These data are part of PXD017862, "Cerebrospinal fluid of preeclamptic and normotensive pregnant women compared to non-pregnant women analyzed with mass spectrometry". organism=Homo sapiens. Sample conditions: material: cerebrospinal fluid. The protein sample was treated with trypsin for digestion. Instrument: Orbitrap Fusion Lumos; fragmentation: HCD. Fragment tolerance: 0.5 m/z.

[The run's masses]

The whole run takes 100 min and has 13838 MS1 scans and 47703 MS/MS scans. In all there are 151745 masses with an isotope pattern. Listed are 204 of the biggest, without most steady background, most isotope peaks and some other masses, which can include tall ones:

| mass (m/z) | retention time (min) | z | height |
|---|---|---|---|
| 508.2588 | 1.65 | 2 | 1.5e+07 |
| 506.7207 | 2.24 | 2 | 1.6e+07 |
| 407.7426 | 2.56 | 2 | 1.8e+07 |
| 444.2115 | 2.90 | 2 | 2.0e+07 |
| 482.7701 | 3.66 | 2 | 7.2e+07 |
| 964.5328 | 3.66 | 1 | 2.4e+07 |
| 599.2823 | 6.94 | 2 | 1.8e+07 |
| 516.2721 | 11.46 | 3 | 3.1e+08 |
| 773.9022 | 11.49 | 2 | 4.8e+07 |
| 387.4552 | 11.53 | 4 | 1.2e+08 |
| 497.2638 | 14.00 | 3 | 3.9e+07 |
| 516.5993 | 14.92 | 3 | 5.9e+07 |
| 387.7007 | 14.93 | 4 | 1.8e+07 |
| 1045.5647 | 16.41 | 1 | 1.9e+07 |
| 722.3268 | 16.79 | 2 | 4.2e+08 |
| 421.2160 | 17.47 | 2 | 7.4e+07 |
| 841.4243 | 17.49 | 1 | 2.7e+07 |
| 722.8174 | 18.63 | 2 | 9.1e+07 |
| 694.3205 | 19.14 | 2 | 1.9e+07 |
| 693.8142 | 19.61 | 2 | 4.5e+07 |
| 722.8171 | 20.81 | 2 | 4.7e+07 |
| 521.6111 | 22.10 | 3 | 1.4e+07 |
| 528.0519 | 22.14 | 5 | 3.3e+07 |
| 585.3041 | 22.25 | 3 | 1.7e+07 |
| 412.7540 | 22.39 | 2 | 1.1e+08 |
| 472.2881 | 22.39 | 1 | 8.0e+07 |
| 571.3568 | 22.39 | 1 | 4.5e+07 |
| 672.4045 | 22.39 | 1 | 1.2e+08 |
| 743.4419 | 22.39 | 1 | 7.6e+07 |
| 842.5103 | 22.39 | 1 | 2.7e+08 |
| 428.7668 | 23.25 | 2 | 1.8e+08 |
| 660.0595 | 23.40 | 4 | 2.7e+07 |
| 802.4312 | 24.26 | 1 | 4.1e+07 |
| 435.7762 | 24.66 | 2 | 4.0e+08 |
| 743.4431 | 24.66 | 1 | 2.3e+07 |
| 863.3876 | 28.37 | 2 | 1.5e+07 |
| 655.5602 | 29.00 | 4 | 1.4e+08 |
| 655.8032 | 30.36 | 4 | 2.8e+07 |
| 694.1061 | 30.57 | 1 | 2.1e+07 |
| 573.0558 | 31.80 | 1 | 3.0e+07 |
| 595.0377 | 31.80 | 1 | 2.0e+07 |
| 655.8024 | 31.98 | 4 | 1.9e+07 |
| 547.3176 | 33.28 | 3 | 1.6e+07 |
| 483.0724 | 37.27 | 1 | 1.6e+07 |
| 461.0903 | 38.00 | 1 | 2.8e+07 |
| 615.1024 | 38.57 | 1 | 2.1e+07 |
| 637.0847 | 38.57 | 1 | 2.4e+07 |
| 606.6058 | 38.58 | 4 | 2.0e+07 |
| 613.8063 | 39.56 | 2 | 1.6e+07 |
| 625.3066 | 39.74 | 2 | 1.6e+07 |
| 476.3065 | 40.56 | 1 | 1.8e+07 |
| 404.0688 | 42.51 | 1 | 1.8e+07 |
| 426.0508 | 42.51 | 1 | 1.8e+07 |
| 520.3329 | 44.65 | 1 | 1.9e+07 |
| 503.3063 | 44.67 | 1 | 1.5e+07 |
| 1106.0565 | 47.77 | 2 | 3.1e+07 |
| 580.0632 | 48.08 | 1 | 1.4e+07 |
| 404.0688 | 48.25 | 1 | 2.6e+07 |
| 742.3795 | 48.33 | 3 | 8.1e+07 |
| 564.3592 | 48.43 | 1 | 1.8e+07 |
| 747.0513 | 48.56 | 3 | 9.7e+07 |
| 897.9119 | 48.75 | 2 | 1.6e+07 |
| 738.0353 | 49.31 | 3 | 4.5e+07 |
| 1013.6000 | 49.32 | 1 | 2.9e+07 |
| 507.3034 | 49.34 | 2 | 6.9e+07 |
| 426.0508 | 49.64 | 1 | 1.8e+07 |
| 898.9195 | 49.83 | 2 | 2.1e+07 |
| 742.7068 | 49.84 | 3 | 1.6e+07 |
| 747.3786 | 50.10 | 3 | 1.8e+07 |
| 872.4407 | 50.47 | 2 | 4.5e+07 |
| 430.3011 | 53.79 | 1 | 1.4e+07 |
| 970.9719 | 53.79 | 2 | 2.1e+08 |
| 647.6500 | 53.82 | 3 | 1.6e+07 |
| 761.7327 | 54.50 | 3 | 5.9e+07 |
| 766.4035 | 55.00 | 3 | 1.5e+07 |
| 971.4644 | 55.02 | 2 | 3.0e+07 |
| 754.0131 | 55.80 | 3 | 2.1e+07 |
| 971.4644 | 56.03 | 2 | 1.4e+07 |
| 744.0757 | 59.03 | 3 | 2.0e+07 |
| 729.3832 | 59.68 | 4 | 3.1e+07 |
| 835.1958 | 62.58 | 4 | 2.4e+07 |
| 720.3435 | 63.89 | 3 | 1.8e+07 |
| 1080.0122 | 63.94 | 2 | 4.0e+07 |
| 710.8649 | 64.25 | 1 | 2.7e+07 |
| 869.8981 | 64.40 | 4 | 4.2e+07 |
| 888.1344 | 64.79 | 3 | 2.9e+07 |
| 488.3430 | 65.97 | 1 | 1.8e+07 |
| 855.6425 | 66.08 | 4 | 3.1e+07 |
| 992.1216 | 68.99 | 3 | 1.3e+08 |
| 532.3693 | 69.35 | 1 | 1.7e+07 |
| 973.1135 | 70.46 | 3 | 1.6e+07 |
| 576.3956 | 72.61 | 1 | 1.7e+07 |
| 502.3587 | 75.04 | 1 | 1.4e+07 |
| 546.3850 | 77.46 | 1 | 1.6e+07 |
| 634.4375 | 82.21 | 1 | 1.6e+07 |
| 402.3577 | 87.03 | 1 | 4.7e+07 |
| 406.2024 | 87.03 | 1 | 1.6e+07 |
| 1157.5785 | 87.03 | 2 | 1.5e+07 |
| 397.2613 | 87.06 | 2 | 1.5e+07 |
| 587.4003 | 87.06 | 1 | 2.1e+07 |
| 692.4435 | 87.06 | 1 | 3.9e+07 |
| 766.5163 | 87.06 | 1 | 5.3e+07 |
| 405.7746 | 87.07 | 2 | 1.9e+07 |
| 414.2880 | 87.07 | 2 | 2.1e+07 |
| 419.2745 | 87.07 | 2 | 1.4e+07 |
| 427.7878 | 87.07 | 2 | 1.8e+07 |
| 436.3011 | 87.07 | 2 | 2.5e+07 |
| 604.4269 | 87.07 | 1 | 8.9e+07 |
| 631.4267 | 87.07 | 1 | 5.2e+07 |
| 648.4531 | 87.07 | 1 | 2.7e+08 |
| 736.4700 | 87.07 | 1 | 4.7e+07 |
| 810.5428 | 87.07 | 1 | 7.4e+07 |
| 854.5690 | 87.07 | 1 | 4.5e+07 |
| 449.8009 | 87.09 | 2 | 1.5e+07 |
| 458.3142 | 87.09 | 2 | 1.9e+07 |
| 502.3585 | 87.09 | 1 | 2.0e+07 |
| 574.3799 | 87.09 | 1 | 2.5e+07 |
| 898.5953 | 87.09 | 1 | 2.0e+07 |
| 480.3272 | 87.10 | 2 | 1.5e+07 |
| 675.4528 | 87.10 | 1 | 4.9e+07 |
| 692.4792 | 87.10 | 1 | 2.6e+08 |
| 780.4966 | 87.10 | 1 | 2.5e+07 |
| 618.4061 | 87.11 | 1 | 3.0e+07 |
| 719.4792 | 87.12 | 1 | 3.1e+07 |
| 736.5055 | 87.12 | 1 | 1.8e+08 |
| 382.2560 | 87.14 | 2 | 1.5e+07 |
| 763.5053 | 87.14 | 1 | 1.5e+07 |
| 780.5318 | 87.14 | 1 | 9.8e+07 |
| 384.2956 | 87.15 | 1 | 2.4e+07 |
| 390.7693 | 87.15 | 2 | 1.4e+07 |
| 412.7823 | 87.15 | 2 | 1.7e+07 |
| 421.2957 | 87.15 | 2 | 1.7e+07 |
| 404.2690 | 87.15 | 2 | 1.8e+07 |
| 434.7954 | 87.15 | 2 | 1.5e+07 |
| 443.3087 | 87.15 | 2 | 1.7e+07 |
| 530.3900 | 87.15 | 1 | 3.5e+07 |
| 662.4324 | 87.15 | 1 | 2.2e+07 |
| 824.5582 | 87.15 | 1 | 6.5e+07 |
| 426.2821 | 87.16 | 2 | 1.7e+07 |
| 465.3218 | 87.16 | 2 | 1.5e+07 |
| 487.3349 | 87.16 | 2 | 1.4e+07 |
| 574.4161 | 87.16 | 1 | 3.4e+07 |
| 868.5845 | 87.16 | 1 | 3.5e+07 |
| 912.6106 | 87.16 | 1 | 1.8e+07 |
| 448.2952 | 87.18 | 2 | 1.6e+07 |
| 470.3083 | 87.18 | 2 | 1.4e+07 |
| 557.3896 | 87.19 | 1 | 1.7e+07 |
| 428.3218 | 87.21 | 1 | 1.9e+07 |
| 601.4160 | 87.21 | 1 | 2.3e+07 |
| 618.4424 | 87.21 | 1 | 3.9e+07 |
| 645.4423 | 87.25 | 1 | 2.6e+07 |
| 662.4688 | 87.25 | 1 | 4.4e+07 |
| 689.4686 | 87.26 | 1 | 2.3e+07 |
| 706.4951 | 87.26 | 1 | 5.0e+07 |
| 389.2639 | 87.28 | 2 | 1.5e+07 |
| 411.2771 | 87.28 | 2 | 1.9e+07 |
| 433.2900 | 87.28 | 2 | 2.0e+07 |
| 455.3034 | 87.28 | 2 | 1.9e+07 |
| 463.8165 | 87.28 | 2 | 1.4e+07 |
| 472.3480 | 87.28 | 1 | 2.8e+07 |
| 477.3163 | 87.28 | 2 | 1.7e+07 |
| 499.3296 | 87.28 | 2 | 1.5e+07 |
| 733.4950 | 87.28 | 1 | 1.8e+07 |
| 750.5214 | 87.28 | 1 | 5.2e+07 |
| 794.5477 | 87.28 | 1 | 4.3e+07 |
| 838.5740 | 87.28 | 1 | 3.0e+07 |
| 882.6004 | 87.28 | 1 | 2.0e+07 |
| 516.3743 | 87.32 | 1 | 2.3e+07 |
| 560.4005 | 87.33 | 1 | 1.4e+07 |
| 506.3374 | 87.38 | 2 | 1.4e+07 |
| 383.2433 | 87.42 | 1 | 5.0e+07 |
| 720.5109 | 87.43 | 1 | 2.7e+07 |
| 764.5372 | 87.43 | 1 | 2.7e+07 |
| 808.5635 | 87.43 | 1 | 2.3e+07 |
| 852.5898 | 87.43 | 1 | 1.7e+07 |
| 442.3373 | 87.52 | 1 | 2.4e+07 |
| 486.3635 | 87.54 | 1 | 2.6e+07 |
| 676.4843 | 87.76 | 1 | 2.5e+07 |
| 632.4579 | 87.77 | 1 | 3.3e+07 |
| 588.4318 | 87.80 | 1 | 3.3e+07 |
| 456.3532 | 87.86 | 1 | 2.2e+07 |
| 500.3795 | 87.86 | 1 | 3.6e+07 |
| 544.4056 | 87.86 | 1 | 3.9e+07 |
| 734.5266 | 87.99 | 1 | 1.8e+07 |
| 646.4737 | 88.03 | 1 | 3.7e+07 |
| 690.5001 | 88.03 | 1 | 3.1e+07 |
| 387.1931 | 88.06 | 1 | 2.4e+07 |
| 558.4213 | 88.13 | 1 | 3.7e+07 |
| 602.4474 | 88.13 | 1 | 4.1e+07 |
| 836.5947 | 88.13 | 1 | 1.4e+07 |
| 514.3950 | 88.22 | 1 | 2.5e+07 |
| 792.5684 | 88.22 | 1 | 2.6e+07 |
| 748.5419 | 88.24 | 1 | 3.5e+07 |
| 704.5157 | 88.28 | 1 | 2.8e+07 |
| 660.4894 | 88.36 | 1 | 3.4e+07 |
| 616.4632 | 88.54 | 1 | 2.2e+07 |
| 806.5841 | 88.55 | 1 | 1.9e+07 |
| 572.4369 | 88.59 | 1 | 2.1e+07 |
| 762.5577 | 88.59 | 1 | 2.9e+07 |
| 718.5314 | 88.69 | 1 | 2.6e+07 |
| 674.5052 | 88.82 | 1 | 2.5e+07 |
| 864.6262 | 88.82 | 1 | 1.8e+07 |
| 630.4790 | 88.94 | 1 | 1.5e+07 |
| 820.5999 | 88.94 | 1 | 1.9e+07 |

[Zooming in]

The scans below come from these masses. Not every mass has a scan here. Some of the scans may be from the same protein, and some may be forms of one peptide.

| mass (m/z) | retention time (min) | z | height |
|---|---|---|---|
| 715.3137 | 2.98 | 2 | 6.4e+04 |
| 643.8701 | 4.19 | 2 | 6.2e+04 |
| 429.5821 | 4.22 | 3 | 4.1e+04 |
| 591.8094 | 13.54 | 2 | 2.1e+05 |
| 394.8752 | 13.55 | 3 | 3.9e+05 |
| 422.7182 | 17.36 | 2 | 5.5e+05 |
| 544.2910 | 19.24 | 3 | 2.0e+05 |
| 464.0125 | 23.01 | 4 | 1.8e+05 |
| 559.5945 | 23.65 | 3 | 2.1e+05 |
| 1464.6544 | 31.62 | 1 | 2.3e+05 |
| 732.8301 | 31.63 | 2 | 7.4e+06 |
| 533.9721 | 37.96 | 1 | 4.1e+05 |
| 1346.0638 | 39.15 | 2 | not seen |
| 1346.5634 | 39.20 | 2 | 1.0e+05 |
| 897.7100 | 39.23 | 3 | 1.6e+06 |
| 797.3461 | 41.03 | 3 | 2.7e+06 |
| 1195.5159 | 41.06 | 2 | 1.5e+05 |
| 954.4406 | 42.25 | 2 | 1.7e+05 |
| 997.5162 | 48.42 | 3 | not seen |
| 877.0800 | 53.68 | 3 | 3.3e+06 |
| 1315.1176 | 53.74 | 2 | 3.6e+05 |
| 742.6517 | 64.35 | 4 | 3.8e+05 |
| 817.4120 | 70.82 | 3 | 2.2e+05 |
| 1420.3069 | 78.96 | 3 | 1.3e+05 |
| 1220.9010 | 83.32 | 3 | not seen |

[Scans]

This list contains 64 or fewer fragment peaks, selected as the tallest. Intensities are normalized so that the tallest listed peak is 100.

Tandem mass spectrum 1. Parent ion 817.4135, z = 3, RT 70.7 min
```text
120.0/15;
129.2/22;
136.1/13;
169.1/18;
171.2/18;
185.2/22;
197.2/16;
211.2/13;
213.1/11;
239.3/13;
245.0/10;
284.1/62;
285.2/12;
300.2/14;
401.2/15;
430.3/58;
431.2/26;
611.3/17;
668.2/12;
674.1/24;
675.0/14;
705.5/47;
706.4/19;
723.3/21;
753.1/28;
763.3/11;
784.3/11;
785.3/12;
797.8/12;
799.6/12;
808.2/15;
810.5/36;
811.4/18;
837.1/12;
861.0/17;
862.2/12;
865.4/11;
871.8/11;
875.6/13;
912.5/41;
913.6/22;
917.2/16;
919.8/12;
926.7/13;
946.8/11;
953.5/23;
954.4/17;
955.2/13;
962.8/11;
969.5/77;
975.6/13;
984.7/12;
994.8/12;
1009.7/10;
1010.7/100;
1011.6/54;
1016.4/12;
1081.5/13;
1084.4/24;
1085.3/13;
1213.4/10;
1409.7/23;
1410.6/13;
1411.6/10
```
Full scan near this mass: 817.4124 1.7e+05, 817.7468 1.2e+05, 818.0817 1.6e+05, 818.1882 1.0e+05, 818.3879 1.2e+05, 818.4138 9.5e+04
Best match: GLLFPVCTPLPVEGELCHDPASR
Confidence: very high
Annotation:
```text
120.0/15 (imm F);
129.2/22 (unknown);
136.1/13 (unknown);
169.1/18 (unknown);
171.2/18 (b2);
185.2/22 (unknown);
197.2/16 (unknown);
211.2/13 (unknown);
213.1/11 (unknown);
239.3/13 (unknown);
245.0/10 (unknown);
284.1/62 (b3);
285.2/12 (unknown);
300.2/14 (unknown);
401.2/15 (unknown);
430.3/58 (y4);
431.2/26 (unknown);
611.3/17 (unknown);
668.2/12 (unknown);
674.1/24 (unknown);
675.0/14 (unknown);
705.5/47 (y13++);
706.4/19 (unknown);
723.3/21 (y20+++);
753.1/28 (unknown);
763.3/11 (unknown);
784.3/11 (unknown);
785.3/12 (y7);
797.8/12 (unknown);
799.6/12 (unknown);
808.2/15 (unknown);
810.5/36 (y15++);
811.4/18 (unknown);
837.1/12 (unknown);
861.0/17 (y16++);
862.2/12 (unknown);
865.4/11 (unknown);
871.8/11 (unknown);
875.6/13 (unknown);
912.5/41 (y17++);
913.6/22 (unknown);
917.2/16 (unknown);
919.8/12 (unknown);
926.7/13 (unknown);
946.8/11 (unknown);
953.5/23 (unknown);
954.4/17 (unknown);
955.2/13 (unknown);
962.8/11 (unknown);
969.5/77 (unknown);
975.6/13 (unknown);
984.7/12 (unknown);
994.8/12 (unknown);
1009.7/10 (unknown);
1010.7/100 (y19++);
1011.6/54 (unknown);
1016.4/12 (unknown);
1081.5/13 (unknown);
1084.4/24 (y10);
1085.3/13 (y10 iso1);
1213.4/10 (y11);
1409.7/23 (y13);
1410.6/13 (y13 iso1);
1411.6/10 (unknown)
```

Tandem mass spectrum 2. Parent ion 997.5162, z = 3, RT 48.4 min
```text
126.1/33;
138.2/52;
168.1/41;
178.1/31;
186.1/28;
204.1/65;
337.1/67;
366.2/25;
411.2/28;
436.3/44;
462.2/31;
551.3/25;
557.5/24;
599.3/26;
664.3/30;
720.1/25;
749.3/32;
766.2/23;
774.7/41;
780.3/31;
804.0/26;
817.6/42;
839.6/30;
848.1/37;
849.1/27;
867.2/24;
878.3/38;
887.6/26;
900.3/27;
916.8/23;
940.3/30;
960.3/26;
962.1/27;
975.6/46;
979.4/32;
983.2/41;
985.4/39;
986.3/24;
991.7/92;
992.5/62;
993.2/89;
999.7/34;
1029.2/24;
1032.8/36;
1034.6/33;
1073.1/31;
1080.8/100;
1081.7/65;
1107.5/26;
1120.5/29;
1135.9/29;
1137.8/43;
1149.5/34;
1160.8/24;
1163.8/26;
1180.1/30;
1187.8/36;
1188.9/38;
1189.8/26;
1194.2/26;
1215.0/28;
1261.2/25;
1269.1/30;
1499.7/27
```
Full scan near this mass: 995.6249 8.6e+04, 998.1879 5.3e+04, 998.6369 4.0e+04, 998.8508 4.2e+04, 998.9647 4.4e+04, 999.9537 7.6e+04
Best match: EPQVYTLPPSREEMTKNQVSLTCLVK
Confidence: low
Annotation:
```text
126.1/33 (unknown);
138.2/52 (unknown);
168.1/41 (unknown);
178.1/31 (unknown);
186.1/28 (unknown);
204.1/65 (unknown);
337.1/67 (unknown);
366.2/25 (unknown);
411.2/28 (unknown);
436.3/44 (unknown);
462.2/31 (y4);
551.3/25 (unknown);
557.5/24 (unknown);
599.3/26 (b5-H2O);
664.3/30 (unknown);
720.1/25 (unknown);
749.3/32 (unknown);
766.2/23 (unknown);
774.7/41 (unknown);
780.3/31 (unknown);
804.0/26 (unknown);
817.6/42 (unknown);
839.6/30 (unknown);
848.1/37 (unknown);
849.1/27 (unknown);
867.2/24 (unknown);
878.3/38 (b23+++);
887.6/26 (unknown);
900.3/27 (unknown);
916.8/23 (unknown);
940.3/30 (y16++);
960.3/26 (unknown);
962.1/27 (unknown);
975.6/46 (unknown);
979.4/32 (unknown);
983.2/41 (unknown);
985.4/39 (unknown);
986.3/24 (unknown);
991.7/92 (prec-H2O+++);
992.5/62 (unknown);
993.2/89 (unknown);
999.7/34 (unknown);
1029.2/24 (unknown);
1032.8/36 (unknown);
1034.6/33 (unknown);
1073.1/31 (unknown);
1080.8/100 (y19++);
1081.7/65 (unknown);
1107.5/26 (unknown);
1120.5/29 (unknown);
1135.9/29 (unknown);
1137.8/43 (unknown);
1149.5/34 (unknown);
1160.8/24 (unknown);
1163.8/26 (unknown);
1180.1/30 (unknown);
1187.8/36 (y21++);
1188.9/38 (unknown);
1189.8/26 (unknown);
1194.2/26 (unknown);
1215.0/28 (b21++);
1261.2/25 (unknown);
1269.1/30 (y22++);
1499.7/27 (unknown)
```

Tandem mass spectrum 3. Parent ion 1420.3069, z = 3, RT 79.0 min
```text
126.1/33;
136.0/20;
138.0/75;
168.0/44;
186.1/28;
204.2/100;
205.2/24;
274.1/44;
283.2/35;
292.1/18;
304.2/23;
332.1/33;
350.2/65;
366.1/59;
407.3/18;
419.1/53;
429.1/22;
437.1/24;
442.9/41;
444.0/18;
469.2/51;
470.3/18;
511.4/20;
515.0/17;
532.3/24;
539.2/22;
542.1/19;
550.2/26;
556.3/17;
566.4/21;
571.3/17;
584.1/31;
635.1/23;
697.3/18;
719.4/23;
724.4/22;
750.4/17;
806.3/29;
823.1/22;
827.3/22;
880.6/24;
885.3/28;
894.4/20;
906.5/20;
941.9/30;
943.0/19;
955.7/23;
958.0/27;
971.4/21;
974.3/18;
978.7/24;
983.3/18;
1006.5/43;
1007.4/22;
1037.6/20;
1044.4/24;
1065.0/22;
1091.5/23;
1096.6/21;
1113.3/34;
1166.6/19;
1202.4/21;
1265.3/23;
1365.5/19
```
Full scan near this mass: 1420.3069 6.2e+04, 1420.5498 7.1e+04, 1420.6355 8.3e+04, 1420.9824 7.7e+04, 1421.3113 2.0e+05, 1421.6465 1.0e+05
Best match: none found

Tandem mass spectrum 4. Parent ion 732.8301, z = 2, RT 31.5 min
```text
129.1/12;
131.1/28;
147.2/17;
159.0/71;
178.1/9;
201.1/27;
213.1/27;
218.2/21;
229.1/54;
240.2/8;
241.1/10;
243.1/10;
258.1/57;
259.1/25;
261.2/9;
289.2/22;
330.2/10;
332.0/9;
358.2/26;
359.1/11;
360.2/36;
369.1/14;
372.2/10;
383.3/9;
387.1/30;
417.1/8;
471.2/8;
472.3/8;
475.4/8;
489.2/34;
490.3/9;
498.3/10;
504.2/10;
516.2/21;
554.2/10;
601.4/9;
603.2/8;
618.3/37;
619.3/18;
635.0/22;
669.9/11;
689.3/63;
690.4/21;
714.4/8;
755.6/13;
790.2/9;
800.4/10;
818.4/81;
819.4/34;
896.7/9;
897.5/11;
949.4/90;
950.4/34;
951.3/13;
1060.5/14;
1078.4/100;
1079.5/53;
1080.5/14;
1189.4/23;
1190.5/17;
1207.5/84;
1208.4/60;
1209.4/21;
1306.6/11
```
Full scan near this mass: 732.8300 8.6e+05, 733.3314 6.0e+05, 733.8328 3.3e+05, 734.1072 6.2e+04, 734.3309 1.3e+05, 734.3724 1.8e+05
Best match: SAVEEMEAEEAAAK
Confidence: very high
Annotation:
```text
129.1/12 (y1-H2O);
131.1/28 (a2);
147.2/17 (y1);
159.0/71 (b2);
178.1/9 (unknown);
201.1/27 (y2-NH3);
213.1/27 (unknown);
218.2/21 (y2);
229.1/54 (unknown);
240.2/8 (unknown);
241.1/10 (unknown);
243.1/10 (unknown);
258.1/57 (b3);
259.1/25 (unknown);
261.2/9 (unknown);
289.2/22 (y3);
330.2/10 (unknown);
332.0/9 (unknown);
358.2/26 (unknown);
359.1/11 (unknown);
360.2/36 (y4);
369.1/14 (b4-H2O);
372.2/10 (unknown);
383.3/9 (unknown);
387.1/30 (b4);
417.1/8 (unknown);
471.2/8 (y5-H2O);
472.3/8 (unknown);
475.4/8 (y9++);
489.2/34 (y5);
490.3/9 (y5 iso1);
498.3/10 (b5-H2O);
504.2/10 (unknown);
516.2/21 (b5);
554.2/10 (unknown);
601.4/9 (unknown);
603.2/8 (unknown);
618.3/37 (y6);
619.3/18 (unknown);
635.0/22 (unknown);
669.9/11 (unknown);
689.3/63 (y7);
690.4/21 (y7 iso1);
714.4/8 (unknown);
755.6/13 (unknown);
790.2/9 (unknown);
800.4/10 (unknown);
818.4/81 (y8);
819.4/34 (y8 iso1);
896.7/9 (unknown);
897.5/11 (unknown);
949.4/90 (y9);
950.4/34 (y9 iso1);
951.3/13 (unknown);
1060.5/14 (unknown);
1078.4/100 (y10);
1079.5/53 (y10 iso1);
1080.5/14 (unknown);
1189.4/23 (y11-H2O);
1190.5/17 (y11-H2O iso1);
1207.5/84 (y11);
1208.4/60 (y11 iso1);
1209.4/21 (unknown);
1306.6/11 (y12)
```

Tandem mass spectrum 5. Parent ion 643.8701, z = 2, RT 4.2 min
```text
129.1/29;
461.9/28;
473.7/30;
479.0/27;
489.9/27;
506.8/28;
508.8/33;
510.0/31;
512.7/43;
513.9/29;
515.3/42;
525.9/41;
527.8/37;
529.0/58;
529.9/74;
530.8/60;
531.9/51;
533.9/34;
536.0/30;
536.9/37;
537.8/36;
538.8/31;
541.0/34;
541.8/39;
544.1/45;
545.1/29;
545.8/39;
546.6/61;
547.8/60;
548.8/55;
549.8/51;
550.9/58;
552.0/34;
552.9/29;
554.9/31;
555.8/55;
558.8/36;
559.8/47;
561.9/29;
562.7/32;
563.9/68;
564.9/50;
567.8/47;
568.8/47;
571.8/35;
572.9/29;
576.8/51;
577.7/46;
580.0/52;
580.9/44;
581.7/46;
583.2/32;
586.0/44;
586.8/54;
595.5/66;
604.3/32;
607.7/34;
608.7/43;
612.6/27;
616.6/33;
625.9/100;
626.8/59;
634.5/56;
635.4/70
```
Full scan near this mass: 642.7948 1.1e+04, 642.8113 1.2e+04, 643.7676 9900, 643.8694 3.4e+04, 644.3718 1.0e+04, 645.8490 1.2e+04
Best match: KAKYNVHATVR
Confidence: high
Annotation:
```text
129.1/29 (unknown);
461.9/28 (unknown);
473.7/30 (unknown);
479.0/27 (unknown);
489.9/27 (unknown);
506.8/28 (unknown);
508.8/33 (unknown);
510.0/31 (unknown);
512.7/43 (unknown);
513.9/29 (unknown);
515.3/42 (unknown);
525.9/41 (unknown);
527.8/37 (unknown);
529.0/58 (unknown);
529.9/74 (unknown);
530.8/60 (unknown);
531.9/51 (unknown);
533.9/34 (unknown);
536.0/30 (unknown);
536.9/37 (unknown);
537.8/36 (unknown);
538.8/31 (unknown);
541.0/34 (unknown);
541.8/39 (unknown);
544.1/45 (unknown);
545.1/29 (unknown);
545.8/39 (unknown);
546.6/61 (unknown);
547.8/60 (unknown);
548.8/55 (unknown);
549.8/51 (unknown);
550.9/58 (unknown);
552.0/34 (unknown);
552.9/29 (unknown);
554.9/31 (unknown);
555.8/55 (unknown);
558.8/36 (unknown);
559.8/47 (unknown);
561.9/29 (unknown);
562.7/32 (unknown);
563.9/68 (unknown);
564.9/50 (unknown);
567.8/47 (unknown);
568.8/47 (unknown);
571.8/35 (unknown);
572.9/29 (unknown);
576.8/51 (unknown);
577.7/46 (unknown);
580.0/52 (unknown);
580.9/44 (unknown);
581.7/46 (unknown);
583.2/32 (y5);
586.0/44 (unknown);
586.8/54 (unknown);
595.5/66 (unknown);
604.3/32 (unknown);
607.7/34 (unknown);
608.7/43 (unknown);
612.6/27 (unknown);
616.6/33 (unknown);
625.9/100 (unknown);
626.8/59 (unknown);
634.5/56 (unknown);
635.4/70 (unknown)
```

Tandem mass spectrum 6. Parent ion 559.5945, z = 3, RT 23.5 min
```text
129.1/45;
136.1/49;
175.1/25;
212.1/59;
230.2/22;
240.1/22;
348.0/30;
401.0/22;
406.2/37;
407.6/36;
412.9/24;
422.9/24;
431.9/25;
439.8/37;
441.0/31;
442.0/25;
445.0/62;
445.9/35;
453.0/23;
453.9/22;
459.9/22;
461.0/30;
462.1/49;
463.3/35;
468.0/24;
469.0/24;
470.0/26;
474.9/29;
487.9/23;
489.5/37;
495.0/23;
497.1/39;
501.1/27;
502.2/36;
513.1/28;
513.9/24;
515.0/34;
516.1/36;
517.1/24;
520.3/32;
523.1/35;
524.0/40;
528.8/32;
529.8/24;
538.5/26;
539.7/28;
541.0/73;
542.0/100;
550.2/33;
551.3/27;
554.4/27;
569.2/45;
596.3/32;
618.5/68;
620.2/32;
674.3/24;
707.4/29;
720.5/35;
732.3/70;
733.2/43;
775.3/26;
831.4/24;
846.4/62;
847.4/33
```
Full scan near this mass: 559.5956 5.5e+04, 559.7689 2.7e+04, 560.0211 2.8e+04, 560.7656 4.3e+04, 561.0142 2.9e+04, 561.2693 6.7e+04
Best match: SLRSDDTAVYYC[Carbamidomethyl]AR
Confidence: high
Annotation:
```text
129.1/45 (unknown);
136.1/49 (imm Y);
175.1/25 (y1);
212.1/59 (unknown);
230.2/22 (unknown);
240.1/22 (unknown);
348.0/30 (unknown);
401.0/22 (unknown);
406.2/37 (y3);
407.6/36 (unknown);
412.9/24 (unknown);
422.9/24 (unknown);
431.9/25 (unknown);
439.8/37 (unknown);
441.0/31 (unknown);
442.0/25 (unknown);
445.0/62 (unknown);
445.9/35 (unknown);
453.0/23 (unknown);
453.9/22 (unknown);
459.9/22 (unknown);
461.0/30 (unknown);
462.1/49 (unknown);
463.3/35 (unknown);
468.0/24 (unknown);
469.0/24 (unknown);
470.0/26 (unknown);
474.9/29 (unknown);
487.9/23 (unknown);
489.5/37 (unknown);
495.0/23 (unknown);
497.1/39 (unknown);
501.1/27 (unknown);
502.2/36 (y8++);
513.1/28 (unknown);
513.9/24 (unknown);
515.0/34 (unknown);
516.1/36 (unknown);
517.1/24 (unknown);
520.3/32 (unknown);
523.1/35 (unknown);
524.0/40 (unknown);
528.8/32 (unknown);
529.8/24 (unknown);
538.5/26 (unknown);
539.7/28 (unknown);
541.0/73 (unknown);
542.0/100 (unknown);
550.2/33 (unknown);
551.3/27 (unknown);
554.4/27 (unknown);
569.2/45 (y4);
596.3/32 (unknown);
618.5/68 (unknown);
620.2/32 (unknown);
674.3/24 (b6);
707.4/29 (b12-H2O++);
720.5/35 (unknown);
732.3/70 (y5);
733.2/43 (y5 iso1);
775.3/26 (b7);
831.4/24 (y6);
846.4/62 (b8);
847.4/33 (b8 iso1)
```

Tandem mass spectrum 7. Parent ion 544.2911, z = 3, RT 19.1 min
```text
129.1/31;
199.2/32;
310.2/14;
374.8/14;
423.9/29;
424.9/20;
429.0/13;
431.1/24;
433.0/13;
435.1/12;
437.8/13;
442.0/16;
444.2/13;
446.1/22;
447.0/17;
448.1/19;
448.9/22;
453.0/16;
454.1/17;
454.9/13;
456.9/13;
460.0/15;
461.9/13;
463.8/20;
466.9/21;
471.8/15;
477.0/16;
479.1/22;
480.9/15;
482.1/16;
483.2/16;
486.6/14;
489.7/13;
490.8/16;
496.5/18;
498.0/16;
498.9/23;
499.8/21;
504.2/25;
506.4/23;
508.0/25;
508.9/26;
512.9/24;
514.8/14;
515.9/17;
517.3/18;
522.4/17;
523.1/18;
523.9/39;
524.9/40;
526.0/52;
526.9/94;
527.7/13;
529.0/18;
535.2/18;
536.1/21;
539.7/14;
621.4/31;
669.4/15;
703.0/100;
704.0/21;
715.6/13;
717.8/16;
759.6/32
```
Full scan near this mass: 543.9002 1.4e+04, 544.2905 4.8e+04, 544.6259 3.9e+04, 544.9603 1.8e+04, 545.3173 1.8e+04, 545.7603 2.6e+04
Best match: none found

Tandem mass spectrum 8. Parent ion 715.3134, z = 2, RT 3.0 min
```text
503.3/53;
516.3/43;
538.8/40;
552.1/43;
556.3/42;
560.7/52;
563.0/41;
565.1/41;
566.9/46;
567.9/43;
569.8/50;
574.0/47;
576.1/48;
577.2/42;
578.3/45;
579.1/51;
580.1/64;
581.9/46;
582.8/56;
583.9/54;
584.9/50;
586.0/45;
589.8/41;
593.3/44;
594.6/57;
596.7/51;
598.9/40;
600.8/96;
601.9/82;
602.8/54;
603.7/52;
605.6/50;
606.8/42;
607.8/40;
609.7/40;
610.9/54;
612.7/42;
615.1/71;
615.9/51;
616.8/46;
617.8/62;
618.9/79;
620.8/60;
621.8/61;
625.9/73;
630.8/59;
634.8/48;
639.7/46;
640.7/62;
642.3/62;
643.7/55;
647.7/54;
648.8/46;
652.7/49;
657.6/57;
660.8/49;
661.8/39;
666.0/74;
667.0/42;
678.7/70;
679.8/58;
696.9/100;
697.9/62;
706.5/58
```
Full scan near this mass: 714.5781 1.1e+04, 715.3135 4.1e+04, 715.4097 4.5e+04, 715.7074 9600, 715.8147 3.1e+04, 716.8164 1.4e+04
Best match: VTC[Carbamidomethyl]KN[Deamidated]GQGNC[Carbamidomethyl]YK
Confidence: very low
Other contenders: VTC[Carbamidomethyl]KNGQ[Deamidated]GNC[Carbamidomethyl]YK, very low; VTC[Carbamidomethyl]KNGQGN[Deamidated]C[Carbamidomethyl]YK, very low
The fragments leave the site open.
Annotation, assuming the first:
```text
503.3/53 (unknown);
516.3/43 (unknown);
538.8/40 (unknown);
552.1/43 (unknown);
556.3/42 (unknown);
560.7/52 (unknown);
563.0/41 (unknown);
565.1/41 (unknown);
566.9/46 (unknown);
567.9/43 (unknown);
569.8/50 (unknown);
574.0/47 (unknown);
576.1/48 (unknown);
577.2/42 (unknown);
578.3/45 (unknown);
579.1/51 (unknown);
580.1/64 (unknown);
581.9/46 (unknown);
582.8/56 (unknown);
583.9/54 (unknown);
584.9/50 (unknown);
586.0/45 (unknown);
589.8/41 (unknown);
593.3/44 (unknown);
594.6/57 (unknown);
596.7/51 (unknown);
598.9/40 (unknown);
600.8/96 (unknown);
601.9/82 (unknown);
602.8/54 (unknown);
603.7/52 (unknown);
605.6/50 (unknown);
606.8/42 (unknown);
607.8/40 (unknown);
609.7/40 (unknown);
610.9/54 (unknown);
612.7/42 (unknown);
615.1/71 (unknown);
615.9/51 (unknown);
616.8/46 (unknown);
617.8/62 (unknown);
618.9/79 (unknown);
620.8/60 (unknown);
621.8/61 (unknown);
625.9/73 (unknown);
630.8/59 (unknown);
634.8/48 (unknown);
639.7/46 (unknown);
640.7/62 (unknown);
642.3/62 (unknown);
643.7/55 (unknown);
647.7/54 (unknown);
648.8/46 (unknown);
652.7/49 (unknown);
657.6/57 (unknown);
660.8/49 (unknown);
661.8/39 (unknown);
666.0/74 (unknown);
667.0/42 (unknown);
678.7/70 (unknown);
679.8/58 (unknown);
696.9/100 (unknown);
697.9/62 (unknown);
706.5/58 (prec-H2O++)
```

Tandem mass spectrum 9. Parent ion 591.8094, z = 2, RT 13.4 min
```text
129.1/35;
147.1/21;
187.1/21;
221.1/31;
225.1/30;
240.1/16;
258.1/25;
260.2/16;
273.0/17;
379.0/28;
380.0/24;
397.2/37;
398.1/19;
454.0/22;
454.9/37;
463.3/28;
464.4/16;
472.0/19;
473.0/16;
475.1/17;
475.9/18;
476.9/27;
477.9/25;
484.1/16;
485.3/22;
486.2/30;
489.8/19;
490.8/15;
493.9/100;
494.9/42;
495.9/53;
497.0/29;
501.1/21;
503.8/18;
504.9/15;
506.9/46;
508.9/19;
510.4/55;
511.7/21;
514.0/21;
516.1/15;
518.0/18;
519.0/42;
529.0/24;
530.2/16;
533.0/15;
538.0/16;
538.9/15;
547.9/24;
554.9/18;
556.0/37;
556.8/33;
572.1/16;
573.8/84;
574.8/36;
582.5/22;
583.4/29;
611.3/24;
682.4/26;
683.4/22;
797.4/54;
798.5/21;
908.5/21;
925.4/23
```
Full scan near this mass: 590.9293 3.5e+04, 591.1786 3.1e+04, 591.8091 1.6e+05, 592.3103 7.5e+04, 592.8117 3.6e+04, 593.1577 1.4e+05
Best match: AGEQDATIHLK
Confidence: very high
Annotation:
```text
129.1/35 (b2);
147.1/21 (y1);
187.1/21 (unknown);
221.1/31 (unknown);
225.1/30 (unknown);
240.1/16 (b3-H2O);
258.1/25 (b3);
260.2/16 (y2);
273.0/17 (unknown);
379.0/28 (unknown);
380.0/24 (unknown);
397.2/37 (y3);
398.1/19 (unknown);
454.0/22 (unknown);
454.9/37 (unknown);
463.3/28 (y8++);
464.4/16 (unknown);
472.0/19 (unknown);
473.0/16 (unknown);
475.1/17 (unknown);
475.9/18 (unknown);
476.9/27 (unknown);
477.9/25 (unknown);
484.1/16 (unknown);
485.3/22 (unknown);
486.2/30 (unknown);
489.8/19 (unknown);
490.8/15 (unknown);
493.9/100 (unknown);
494.9/42 (unknown);
495.9/53 (unknown);
497.0/29 (unknown);
501.1/21 (b5);
503.8/18 (unknown);
504.9/15 (unknown);
506.9/46 (unknown);
508.9/19 (unknown);
510.4/55 (y4);
511.7/21 (unknown);
514.0/21 (unknown);
516.1/15 (unknown);
518.0/18 (unknown);
519.0/42 (b10++ or y9-H2O++);
529.0/24 (unknown);
530.2/16 (unknown);
533.0/15 (unknown);
538.0/16 (unknown);
538.9/15 (unknown);
547.9/24 (unknown);
554.9/18 (unknown);
556.0/37 (unknown);
556.8/33 (unknown);
572.1/16 (unknown);
573.8/84 (unknown);
574.8/36 (unknown);
582.5/22 (unknown);
583.4/29 (unknown);
611.3/24 (y5);
682.4/26 (y6);
683.4/22 (unknown);
797.4/54 (y7);
798.5/21 (y7 iso1);
908.5/21 (y8-NH3);
925.4/23 (y8)
```

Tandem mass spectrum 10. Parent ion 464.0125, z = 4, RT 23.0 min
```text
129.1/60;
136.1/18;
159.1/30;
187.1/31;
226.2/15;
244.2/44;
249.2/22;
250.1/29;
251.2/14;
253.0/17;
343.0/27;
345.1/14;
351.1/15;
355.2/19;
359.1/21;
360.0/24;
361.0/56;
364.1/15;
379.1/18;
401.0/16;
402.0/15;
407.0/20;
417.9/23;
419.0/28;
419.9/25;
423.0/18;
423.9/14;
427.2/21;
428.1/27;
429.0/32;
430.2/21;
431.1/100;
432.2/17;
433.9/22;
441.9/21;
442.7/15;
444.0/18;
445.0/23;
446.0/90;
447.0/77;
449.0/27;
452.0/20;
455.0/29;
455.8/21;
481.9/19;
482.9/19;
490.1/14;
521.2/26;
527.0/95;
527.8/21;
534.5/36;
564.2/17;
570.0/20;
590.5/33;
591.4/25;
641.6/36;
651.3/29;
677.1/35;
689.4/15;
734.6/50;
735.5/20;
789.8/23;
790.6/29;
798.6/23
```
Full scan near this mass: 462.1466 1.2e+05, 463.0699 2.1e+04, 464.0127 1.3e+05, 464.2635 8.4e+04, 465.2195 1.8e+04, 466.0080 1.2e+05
Best match: AGEQDATIHLKVFAKPK
Confidence: very high
Annotation:
```text
129.1/60 (b2);
136.1/18 (unknown);
159.1/30 (unknown);
187.1/31 (unknown);
226.2/15 (y2-H2O);
244.2/44 (y2);
249.2/22 (unknown);
250.1/29 (unknown);
251.2/14 (unknown);
253.0/17 (unknown);
343.0/27 (unknown);
345.1/14 (unknown);
351.1/15 (unknown);
355.2/19 (unknown);
359.1/21 (unknown);
360.0/24 (unknown);
361.0/56 (unknown);
364.1/15 (unknown);
379.1/18 (unknown);
401.0/16 (unknown);
402.0/15 (unknown);
407.0/20 (unknown);
417.9/23 (unknown);
419.0/28 (unknown);
419.9/25 (unknown);
423.0/18 (unknown);
423.9/14 (unknown);
427.2/21 (unknown);
428.1/27 (unknown);
429.0/32 (unknown);
430.2/21 (unknown);
431.1/100 (unknown);
432.2/17 (unknown);
433.9/22 (unknown);
441.9/21 (unknown);
442.7/15 (unknown);
444.0/18 (unknown);
445.0/23 (unknown);
446.0/90 (unknown);
447.0/77 (unknown);
449.0/27 (unknown);
452.0/20 (unknown);
455.0/29 (unknown);
455.8/21 (unknown);
481.9/19 (unknown);
482.9/19 (unknown);
490.1/14 (unknown);
521.2/26 (unknown);
527.0/95 (unknown);
527.8/21 (unknown);
534.5/36 (y9++);
564.2/17 (unknown);
570.0/20 (unknown);
590.5/33 (y5);
591.4/25 (unknown);
641.6/36 (y11++);
651.3/29 (unknown);
677.1/35 (y12++);
689.4/15 (y6);
734.6/50 (y13++);
735.5/20 (unknown);
789.8/23 (unknown);
790.6/29 (unknown);
798.6/23 (y14++)
```

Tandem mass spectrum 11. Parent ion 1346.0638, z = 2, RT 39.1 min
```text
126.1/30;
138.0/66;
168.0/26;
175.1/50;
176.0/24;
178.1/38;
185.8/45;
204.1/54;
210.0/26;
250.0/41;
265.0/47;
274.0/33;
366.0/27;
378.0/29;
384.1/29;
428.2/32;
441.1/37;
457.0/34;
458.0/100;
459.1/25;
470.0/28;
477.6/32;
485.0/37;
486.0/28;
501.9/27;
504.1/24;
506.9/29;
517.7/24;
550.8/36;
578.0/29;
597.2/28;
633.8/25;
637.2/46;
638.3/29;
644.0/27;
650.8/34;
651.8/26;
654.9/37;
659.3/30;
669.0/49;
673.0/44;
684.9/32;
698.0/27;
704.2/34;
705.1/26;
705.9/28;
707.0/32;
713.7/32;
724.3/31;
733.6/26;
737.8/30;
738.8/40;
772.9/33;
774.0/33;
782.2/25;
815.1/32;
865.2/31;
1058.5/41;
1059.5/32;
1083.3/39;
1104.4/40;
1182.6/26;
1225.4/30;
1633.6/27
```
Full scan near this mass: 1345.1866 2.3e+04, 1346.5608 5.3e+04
Best match: GGEERVGEEDEEAAEAEAEAEEAER
Confidence: high
Annotation:
```text
126.1/30 (unknown);
138.0/66 (unknown);
168.0/26 (unknown);
175.1/50 (y1);
176.0/24 (unknown);
178.1/38 (unknown);
185.8/45 (unknown);
204.1/54 (unknown);
210.0/26 (unknown);
250.0/41 (unknown);
265.0/47 (unknown);
274.0/33 (unknown);
366.0/27 (unknown);
378.0/29 (unknown);
384.1/29 (unknown);
428.2/32 (unknown);
441.1/37 (unknown);
457.0/34 (unknown);
458.0/100 (unknown);
459.1/25 (unknown);
470.0/28 (unknown);
477.6/32 (unknown);
485.0/37 (unknown);
486.0/28 (unknown);
501.9/27 (unknown);
504.1/24 (y4);
506.9/29 (unknown);
517.7/24 (unknown);
550.8/36 (unknown);
578.0/29 (unknown);
597.2/28 (unknown);
633.8/25 (unknown);
637.2/46 (unknown);
638.3/29 (unknown);
644.0/27 (y12-H2O++);
650.8/34 (unknown);
651.8/26 (unknown);
654.9/37 (unknown);
659.3/30 (unknown);
669.0/49 (unknown);
673.0/44 (unknown);
684.9/32 (unknown);
698.0/27 (unknown);
704.2/34 (y6);
705.1/26 (unknown);
705.9/28 (unknown);
707.0/32 (unknown);
713.7/32 (unknown);
724.3/31 (unknown);
733.6/26 (unknown);
737.8/30 (unknown);
738.8/40 (unknown);
772.9/33 (unknown);
774.0/33 (unknown);
782.2/25 (unknown);
815.1/32 (unknown);
865.2/31 (unknown);
1058.5/41 (b10);
1059.5/32 (b10 iso1);
1083.3/39 (unknown);
1104.4/40 (y10);
1182.6/26 (unknown);
1225.4/30 (unknown);
1633.6/27 (y15)
```

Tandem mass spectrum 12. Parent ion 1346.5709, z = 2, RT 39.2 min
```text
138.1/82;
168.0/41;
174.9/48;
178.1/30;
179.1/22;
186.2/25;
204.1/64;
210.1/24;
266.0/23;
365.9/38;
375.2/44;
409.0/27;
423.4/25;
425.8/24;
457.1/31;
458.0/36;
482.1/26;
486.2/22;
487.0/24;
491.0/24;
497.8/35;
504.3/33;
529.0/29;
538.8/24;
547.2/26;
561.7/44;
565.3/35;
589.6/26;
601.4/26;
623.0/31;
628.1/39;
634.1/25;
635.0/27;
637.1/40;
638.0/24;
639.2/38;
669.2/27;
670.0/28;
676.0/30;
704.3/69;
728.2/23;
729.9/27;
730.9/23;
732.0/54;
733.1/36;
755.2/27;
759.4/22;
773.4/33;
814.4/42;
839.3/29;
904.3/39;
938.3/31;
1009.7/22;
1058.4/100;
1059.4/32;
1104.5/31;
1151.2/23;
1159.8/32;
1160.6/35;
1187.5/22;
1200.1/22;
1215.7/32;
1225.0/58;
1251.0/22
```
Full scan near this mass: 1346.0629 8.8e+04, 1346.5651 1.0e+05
Best match: GGEERVGEEDEEAAEAEAEAEEAER picked at isotope +1
Confidence: high
Annotation:
```text
138.1/82 (unknown);
168.0/41 (unknown);
174.9/48 (unknown);
178.1/30 (unknown);
179.1/22 (unknown);
186.2/25 (unknown);
204.1/64 (unknown);
210.1/24 (unknown);
266.0/23 (unknown);
365.9/38 (unknown);
375.2/44 (y3);
409.0/27 (unknown);
423.4/25 (unknown);
425.8/24 (unknown);
457.1/31 (unknown);
458.0/36 (unknown);
482.1/26 (unknown);
486.2/22 (y4-H2O);
487.0/24 (unknown);
491.0/24 (unknown);
497.8/35 (unknown);
504.3/33 (y4);
529.0/29 (unknown);
538.8/24 (unknown);
547.2/26 (unknown);
561.7/44 (unknown);
565.3/35 (unknown);
589.6/26 (unknown);
601.4/26 (unknown);
623.0/31 (unknown);
628.1/39 (unknown);
634.1/25 (unknown);
635.0/27 (unknown);
637.1/40 (unknown);
638.0/24 (unknown);
639.2/38 (unknown);
669.2/27 (unknown);
670.0/28 (unknown);
676.0/30 (unknown);
704.3/69 (y6);
728.2/23 (unknown);
729.9/27 (b14++);
730.9/23 (unknown);
732.0/54 (unknown);
733.1/36 (unknown);
755.2/27 (unknown);
759.4/22 (unknown);
773.4/33 (unknown);
814.4/42 (b8);
839.3/29 (unknown);
904.3/39 (y8);
938.3/31 (unknown);
1009.7/22 (unknown);
1058.4/100 (b10);
1059.4/32 (b10 iso1);
1104.5/31 (y10);
1151.2/23 (unknown);
1159.8/32 (unknown);
1160.6/35 (unknown);
1187.5/22 (b11);
1200.1/22 (unknown);
1215.7/32 (unknown);
1225.0/58 (unknown);
1251.0/22 (unknown)
```

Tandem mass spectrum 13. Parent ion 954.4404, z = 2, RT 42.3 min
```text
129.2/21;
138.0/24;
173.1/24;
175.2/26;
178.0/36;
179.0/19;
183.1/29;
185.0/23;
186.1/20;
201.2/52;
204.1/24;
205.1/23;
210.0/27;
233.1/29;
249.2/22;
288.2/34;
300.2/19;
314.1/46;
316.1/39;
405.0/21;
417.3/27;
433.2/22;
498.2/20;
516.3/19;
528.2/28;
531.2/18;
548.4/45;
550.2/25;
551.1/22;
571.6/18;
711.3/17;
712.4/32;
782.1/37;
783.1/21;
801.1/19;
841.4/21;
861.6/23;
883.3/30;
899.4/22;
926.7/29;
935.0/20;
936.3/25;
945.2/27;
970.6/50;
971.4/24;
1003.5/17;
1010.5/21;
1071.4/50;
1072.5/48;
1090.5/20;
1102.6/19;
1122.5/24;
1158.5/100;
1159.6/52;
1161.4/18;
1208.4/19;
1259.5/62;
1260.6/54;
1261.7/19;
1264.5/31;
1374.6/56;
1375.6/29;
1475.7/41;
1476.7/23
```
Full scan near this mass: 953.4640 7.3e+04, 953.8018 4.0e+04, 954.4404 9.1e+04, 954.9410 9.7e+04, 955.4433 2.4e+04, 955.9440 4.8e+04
Best match: VTMTTDTSTSTAYMELR
Confidence: very high
Annotation:
```text
129.2/21 (unknown);
138.0/24 (unknown);
173.1/24 (a2);
175.2/26 (y1);
178.0/36 (unknown);
179.0/19 (unknown);
183.1/29 (b2-H2O);
185.0/23 (unknown);
186.1/20 (unknown);
201.2/52 (b2);
204.1/24 (unknown);
205.1/23 (unknown);
210.0/27 (unknown);
233.1/29 (unknown);
249.2/22 (unknown);
288.2/34 (y2);
300.2/19 (unknown);
314.1/46 (b3-H2O);
316.1/39 (unknown);
405.0/21 (unknown);
417.3/27 (y3);
433.2/22 (b4);
498.2/20 (unknown);
516.3/19 (b5-H2O);
528.2/28 (unknown);
531.2/18 (y4-NH3);
548.4/45 (y4);
550.2/25 (unknown);
551.1/22 (unknown);
571.6/18 (unknown);
711.3/17 (y5);
712.4/32 (unknown);
782.1/37 (y6);
783.1/21 (y6 iso1);
801.1/19 (unknown);
841.4/21 (unknown);
861.6/23 (unknown);
883.3/30 (y7);
899.4/22 (unknown);
926.7/29 (unknown);
935.0/20 (unknown);
936.3/25 (unknown);
945.2/27 (unknown);
970.6/50 (y8);
971.4/24 (y8 iso1);
1003.5/17 (unknown);
1010.5/21 (unknown);
1071.4/50 (y9);
1072.5/48 (unknown);
1090.5/20 (unknown);
1102.6/19 (unknown);
1122.5/24 (unknown);
1158.5/100 (y10);
1159.6/52 (y10 iso1);
1161.4/18 (unknown);
1208.4/19 (unknown);
1259.5/62 (y11);
1260.6/54 (y11 iso1);
1261.7/19 (unknown);
1264.5/31 (unknown);
1374.6/56 (y12);
1375.6/29 (y12 iso1);
1475.7/41 (y13);
1476.7/23 (y13 iso1)
```

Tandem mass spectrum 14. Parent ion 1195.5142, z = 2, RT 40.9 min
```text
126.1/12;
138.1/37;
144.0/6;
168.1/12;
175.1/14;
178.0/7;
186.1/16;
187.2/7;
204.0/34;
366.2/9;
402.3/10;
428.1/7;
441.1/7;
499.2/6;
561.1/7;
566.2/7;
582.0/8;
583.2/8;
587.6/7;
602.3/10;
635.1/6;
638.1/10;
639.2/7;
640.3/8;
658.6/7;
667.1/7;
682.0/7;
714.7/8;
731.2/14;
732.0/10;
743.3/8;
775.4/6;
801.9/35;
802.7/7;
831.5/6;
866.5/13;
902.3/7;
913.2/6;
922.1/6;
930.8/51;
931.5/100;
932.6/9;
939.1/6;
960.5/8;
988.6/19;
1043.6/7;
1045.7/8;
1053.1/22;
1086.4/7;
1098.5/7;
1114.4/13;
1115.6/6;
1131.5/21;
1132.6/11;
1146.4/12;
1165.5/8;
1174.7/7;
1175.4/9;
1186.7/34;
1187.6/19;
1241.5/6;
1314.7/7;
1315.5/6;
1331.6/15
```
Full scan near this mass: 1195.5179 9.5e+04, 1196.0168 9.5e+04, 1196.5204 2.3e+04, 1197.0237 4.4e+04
Best match: VGEEDEEAAEAEAEAEEAERAR
Confidence: very high
Annotation:
```text
126.1/12 (unknown);
138.1/37 (unknown);
144.0/6 (unknown);
168.1/12 (unknown);
175.1/14 (y1);
178.0/7 (unknown);
186.1/16 (unknown);
187.2/7 (unknown);
204.0/34 (unknown);
366.2/9 (unknown);
402.3/10 (y3);
428.1/7 (unknown);
441.1/7 (unknown);
499.2/6 (unknown);
561.1/7 (unknown);
566.2/7 (unknown);
582.0/8 (unknown);
583.2/8 (unknown);
587.6/7 (unknown);
602.3/10 (y5);
635.1/6 (unknown);
638.1/10 (unknown);
639.2/7 (unknown);
640.3/8 (unknown);
658.6/7 (unknown);
667.1/7 (unknown);
682.0/7 (unknown);
714.7/8 (unknown);
731.2/14 (unknown);
732.0/10 (unknown);
743.3/8 (unknown);
775.4/6 (unknown);
801.9/35 (y15++);
802.7/7 (unknown);
831.5/6 (unknown);
866.5/13 (y16++);
902.3/7 (a9);
913.2/6 (unknown);
922.1/6 (unknown);
930.8/51 (y17++);
931.5/100 (y8);
932.6/9 (y8 iso1);
939.1/6 (unknown);
960.5/8 (unknown);
988.6/19 (y18++);
1043.6/7 (y9-NH3);
1045.7/8 (unknown);
1053.1/22 (y19++);
1086.4/7 (unknown);
1098.5/7 (unknown);
1114.4/13 (y10-NH3);
1115.6/6 (y10-NH3 iso1);
1131.5/21 (y10);
1132.6/11 (y10 iso1);
1146.4/12 (unknown);
1165.5/8 (unknown);
1174.7/7 (unknown);
1175.4/9 (unknown);
1186.7/34 (prec-H2O++);
1187.6/19 (unknown);
1241.5/6 (b12-H2O);
1314.7/7 (y12-NH3);
1315.5/6 (y12-NH3 iso1);
1331.6/15 (y12)
```

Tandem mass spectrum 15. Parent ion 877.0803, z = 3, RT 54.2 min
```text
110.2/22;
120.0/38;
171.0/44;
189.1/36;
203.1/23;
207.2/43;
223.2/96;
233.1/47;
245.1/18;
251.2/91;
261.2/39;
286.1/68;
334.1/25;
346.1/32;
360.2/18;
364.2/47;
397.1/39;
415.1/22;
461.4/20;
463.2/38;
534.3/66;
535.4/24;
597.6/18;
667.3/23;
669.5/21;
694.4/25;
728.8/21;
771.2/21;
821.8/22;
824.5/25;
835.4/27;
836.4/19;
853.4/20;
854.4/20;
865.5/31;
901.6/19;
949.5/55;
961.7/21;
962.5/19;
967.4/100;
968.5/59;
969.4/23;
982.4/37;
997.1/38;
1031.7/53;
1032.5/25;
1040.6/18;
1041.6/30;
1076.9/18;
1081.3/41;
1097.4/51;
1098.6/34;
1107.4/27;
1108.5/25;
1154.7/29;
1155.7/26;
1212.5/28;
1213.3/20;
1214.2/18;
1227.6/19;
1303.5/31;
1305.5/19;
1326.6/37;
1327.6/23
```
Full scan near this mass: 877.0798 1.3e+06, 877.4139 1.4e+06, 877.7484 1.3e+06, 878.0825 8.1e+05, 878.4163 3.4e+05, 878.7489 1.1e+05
Best match: HIIVAC[Carbamidomethyl]EGSPYVPVHFDASVEDST
Confidence: very high
Annotation:
```text
110.2/22 (unknown);
120.0/38 (unknown);
171.0/44 (unknown);
189.1/36 (unknown);
203.1/23 (unknown);
207.2/43 (y2);
223.2/96 (a2 or b4-H2O++);
233.1/47 (b2-H2O);
245.1/18 (unknown);
251.2/91 (b2);
261.2/39 (unknown);
286.1/68 (unknown);
334.1/25 (unknown);
346.1/32 (unknown);
360.2/18 (unknown);
364.2/47 (b3);
397.1/39 (unknown);
415.1/22 (unknown);
461.4/20 (unknown);
463.2/38 (b4);
534.3/66 (b5);
535.4/24 (b5 iso1);
597.6/18 (unknown);
667.3/23 (unknown);
669.5/21 (unknown);
694.4/25 (b6);
728.8/21 (unknown);
771.2/21 (unknown);
821.8/22 (unknown);
824.5/25 (unknown);
835.4/27 (unknown);
836.4/19 (unknown);
853.4/20 (unknown);
854.4/20 (unknown);
865.5/31 (unknown);
901.6/19 (unknown);
949.5/55 (unknown);
961.7/21 (b17++);
962.5/19 (unknown);
967.4/100 (b9);
968.5/59 (unknown);
969.4/23 (unknown);
982.4/37 (unknown);
997.1/38 (b18++);
1031.7/53 (unknown);
1032.5/25 (unknown);
1040.6/18 (b19++);
1041.6/30 (unknown);
1076.9/18 (unknown);
1081.3/41 (unknown);
1097.4/51 (unknown);
1098.6/34 (unknown);
1107.4/27 (y10);
1108.5/25 (unknown);
1154.7/29 (b21++);
1155.7/26 (unknown);
1212.5/28 (b22++);
1213.3/20 (unknown);
1214.2/18 (unknown);
1227.6/19 (b11);
1303.5/31 (y12);
1305.5/19 (unknown);
1326.6/37 (b12);
1327.6/23 (b12 iso1)
```

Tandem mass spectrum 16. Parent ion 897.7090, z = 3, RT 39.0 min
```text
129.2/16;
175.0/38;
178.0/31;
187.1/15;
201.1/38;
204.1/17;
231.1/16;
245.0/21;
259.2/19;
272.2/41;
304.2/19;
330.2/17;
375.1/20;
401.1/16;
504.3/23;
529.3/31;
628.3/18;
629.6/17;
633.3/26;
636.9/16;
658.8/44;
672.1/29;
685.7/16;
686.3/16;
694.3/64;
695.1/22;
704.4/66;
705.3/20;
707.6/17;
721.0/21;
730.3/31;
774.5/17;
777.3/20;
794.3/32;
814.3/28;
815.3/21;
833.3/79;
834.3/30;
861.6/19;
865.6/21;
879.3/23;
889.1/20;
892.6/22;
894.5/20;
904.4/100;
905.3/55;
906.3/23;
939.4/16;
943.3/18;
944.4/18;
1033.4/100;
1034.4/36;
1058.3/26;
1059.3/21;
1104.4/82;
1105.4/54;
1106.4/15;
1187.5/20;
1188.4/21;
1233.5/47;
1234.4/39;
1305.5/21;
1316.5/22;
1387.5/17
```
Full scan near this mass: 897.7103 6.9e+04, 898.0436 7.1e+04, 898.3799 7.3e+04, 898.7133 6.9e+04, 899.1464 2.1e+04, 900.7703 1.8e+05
The same neutral mass as scan 11, at another charge and at about the same time. Recurring here: that scan's b10, y1, y4, y6 and y10.
Best match: GGEERVGEEDEEAAEAEAEAEEAER
Confidence: very high
Annotation:
```text
129.2/16 (unknown);
175.0/38 (y1);
178.0/31 (unknown);
187.1/15 (unknown);
201.1/38 (unknown);
204.1/17 (unknown);
231.1/16 (unknown);
245.0/21 (unknown);
259.2/19 (unknown);
272.2/41 (unknown);
304.2/19 (y2);
330.2/17 (unknown);
375.1/20 (y3);
401.1/16 (unknown);
504.3/23 (y4);
529.3/31 (b5);
628.3/18 (b6);
629.6/17 (unknown);
633.3/26 (y5);
636.9/16 (unknown);
658.8/44 (b12++);
672.1/29 (unknown);
685.7/16 (unknown);
686.3/16 (unknown);
694.3/64 (b13++);
695.1/22 (unknown);
704.4/66 (y6);
705.3/20 (y6 iso1);
707.6/17 (unknown);
721.0/21 (unknown);
730.3/31 (unknown);
774.5/17 (unknown);
777.3/20 (unknown);
794.3/32 (b15++);
814.3/28 (b8);
815.3/21 (unknown);
833.3/79 (y7);
834.3/30 (y7 iso1);
861.6/19 (unknown);
865.6/21 (unknown);
879.3/23 (unknown);
889.1/20 (unknown);
892.6/22 (unknown);
894.5/20 (b17++);
904.4/100 (y8);
905.3/55 (y8 iso1);
906.3/23 (unknown);
939.4/16 (y17++);
943.3/18 (b9);
944.4/18 (unknown);
1033.4/100 (y9);
1034.4/36 (y9 iso1);
1058.3/26 (b10);
1059.3/21 (b10 iso1);
1104.4/82 (y10);
1105.4/54 (y10 iso1);
1106.4/15 (unknown);
1187.5/20 (b11);
1188.4/21 (unknown);
1233.5/47 (y11);
1234.4/39 (y11 iso1);
1305.5/21 (unknown);
1316.5/22 (b12);
1387.5/17 (b13)
```

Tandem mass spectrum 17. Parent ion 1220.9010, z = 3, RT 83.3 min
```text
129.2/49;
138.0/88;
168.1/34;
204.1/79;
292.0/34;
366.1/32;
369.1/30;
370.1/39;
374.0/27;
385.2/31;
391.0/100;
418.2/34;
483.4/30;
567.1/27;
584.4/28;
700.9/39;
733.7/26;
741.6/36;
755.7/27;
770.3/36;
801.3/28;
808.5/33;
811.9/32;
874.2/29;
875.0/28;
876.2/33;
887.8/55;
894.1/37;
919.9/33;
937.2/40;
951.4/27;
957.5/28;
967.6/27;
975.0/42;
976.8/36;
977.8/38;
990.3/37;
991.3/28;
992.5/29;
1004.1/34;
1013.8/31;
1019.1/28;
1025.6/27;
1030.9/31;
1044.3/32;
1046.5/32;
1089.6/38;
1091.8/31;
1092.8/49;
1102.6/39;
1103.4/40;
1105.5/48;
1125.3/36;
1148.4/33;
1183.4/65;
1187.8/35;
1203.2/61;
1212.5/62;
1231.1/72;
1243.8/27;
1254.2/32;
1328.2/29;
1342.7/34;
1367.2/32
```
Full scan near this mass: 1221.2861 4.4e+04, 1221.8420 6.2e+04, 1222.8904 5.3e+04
Best match: not identified

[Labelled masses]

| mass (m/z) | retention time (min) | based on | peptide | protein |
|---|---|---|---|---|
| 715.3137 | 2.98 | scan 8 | VTC[Carbamidomethyl]KN[Deamidated]GQGNC[Carbamidomethyl]YK (only a guess) | RNASE1, if the peptide is right |
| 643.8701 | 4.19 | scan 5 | KAKYNVHATVR | NCAN |
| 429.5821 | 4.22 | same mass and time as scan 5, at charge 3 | KAKYNVHATVR | NCAN |
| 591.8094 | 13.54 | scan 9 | AGEQDATIHLK | NCAM1 |
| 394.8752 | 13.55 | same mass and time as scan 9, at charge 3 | AGEQDATIHLK | NCAM1 |
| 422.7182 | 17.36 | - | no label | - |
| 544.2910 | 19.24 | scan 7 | no label | - |
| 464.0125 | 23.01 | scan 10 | AGEQDATIHLKVFAKPK | NCAM1 |
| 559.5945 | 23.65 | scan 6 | SLRSDDTAVYYC[Carbamidomethyl]AR | IGHV1-18 |
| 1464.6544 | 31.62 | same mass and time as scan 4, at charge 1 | SAVEEMEAEEAAAK | DKK3 |
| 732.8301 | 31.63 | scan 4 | SAVEEMEAEEAAAK | DKK3 |
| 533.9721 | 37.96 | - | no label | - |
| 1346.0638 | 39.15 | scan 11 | GGEERVGEEDEEAAEAEAEAEEAER | VGF |
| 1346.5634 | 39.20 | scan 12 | GGEERVGEEDEEAAEAEAEAEEAER picked at isotope +1 | VGF |
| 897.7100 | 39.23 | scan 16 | GGEERVGEEDEEAAEAEAEAEEAER | VGF |
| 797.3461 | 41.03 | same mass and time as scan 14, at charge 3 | VGEEDEEAAEAEAEAEEAERAR | VGF |
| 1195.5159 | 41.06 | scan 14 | VGEEDEEAAEAEAEAEEAERAR | VGF |
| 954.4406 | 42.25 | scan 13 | VTMTTDTSTSTAYMELR | IGHV1-18 |
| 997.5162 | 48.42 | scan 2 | EPQVYTLPPSREEMTKNQVSLTCLVK (uncertain) | IGHG3 (or a close relative), if the peptide is right |
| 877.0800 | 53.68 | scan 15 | HIIVAC[Carbamidomethyl]EGSPYVPVHFDASVEDST | RNASE1 |
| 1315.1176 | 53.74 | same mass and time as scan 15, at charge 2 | HIIVAC[Carbamidomethyl]EGSPYVPVHFDASVEDST | RNASE1 |
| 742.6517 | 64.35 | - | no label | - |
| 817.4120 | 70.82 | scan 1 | GLLFPVCTPLPVEGELCHDPASR | DKK3 |
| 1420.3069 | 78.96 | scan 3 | no label | - |
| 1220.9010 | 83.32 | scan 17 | no label | - |

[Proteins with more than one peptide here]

- Scans 1 and 4: 2 peptides of Dickkopf-related protein 3 (DKK3, Q9UBP4). These scans cover residues 67-80 and 225-247 of its 350 residues.
- Scans 6 and 13: 2 peptides of Immunoglobulin heavy variable 1-18 (IGHV1-18, A0A0C4DH31). These scans cover residues 87-117 of its 117 residues.
- Scans 9 and 10: 2 peptides of Neural cell adhesion molecule 1 (NCAM1, P13591). These scans cover residues 293-309 of its 858 residues.
- Scans 11, 12, 14 and 16: 2 peptides of Neurosecretory protein VGF (VGF, O15240). These scans cover residues 373-399 of its 615 residues.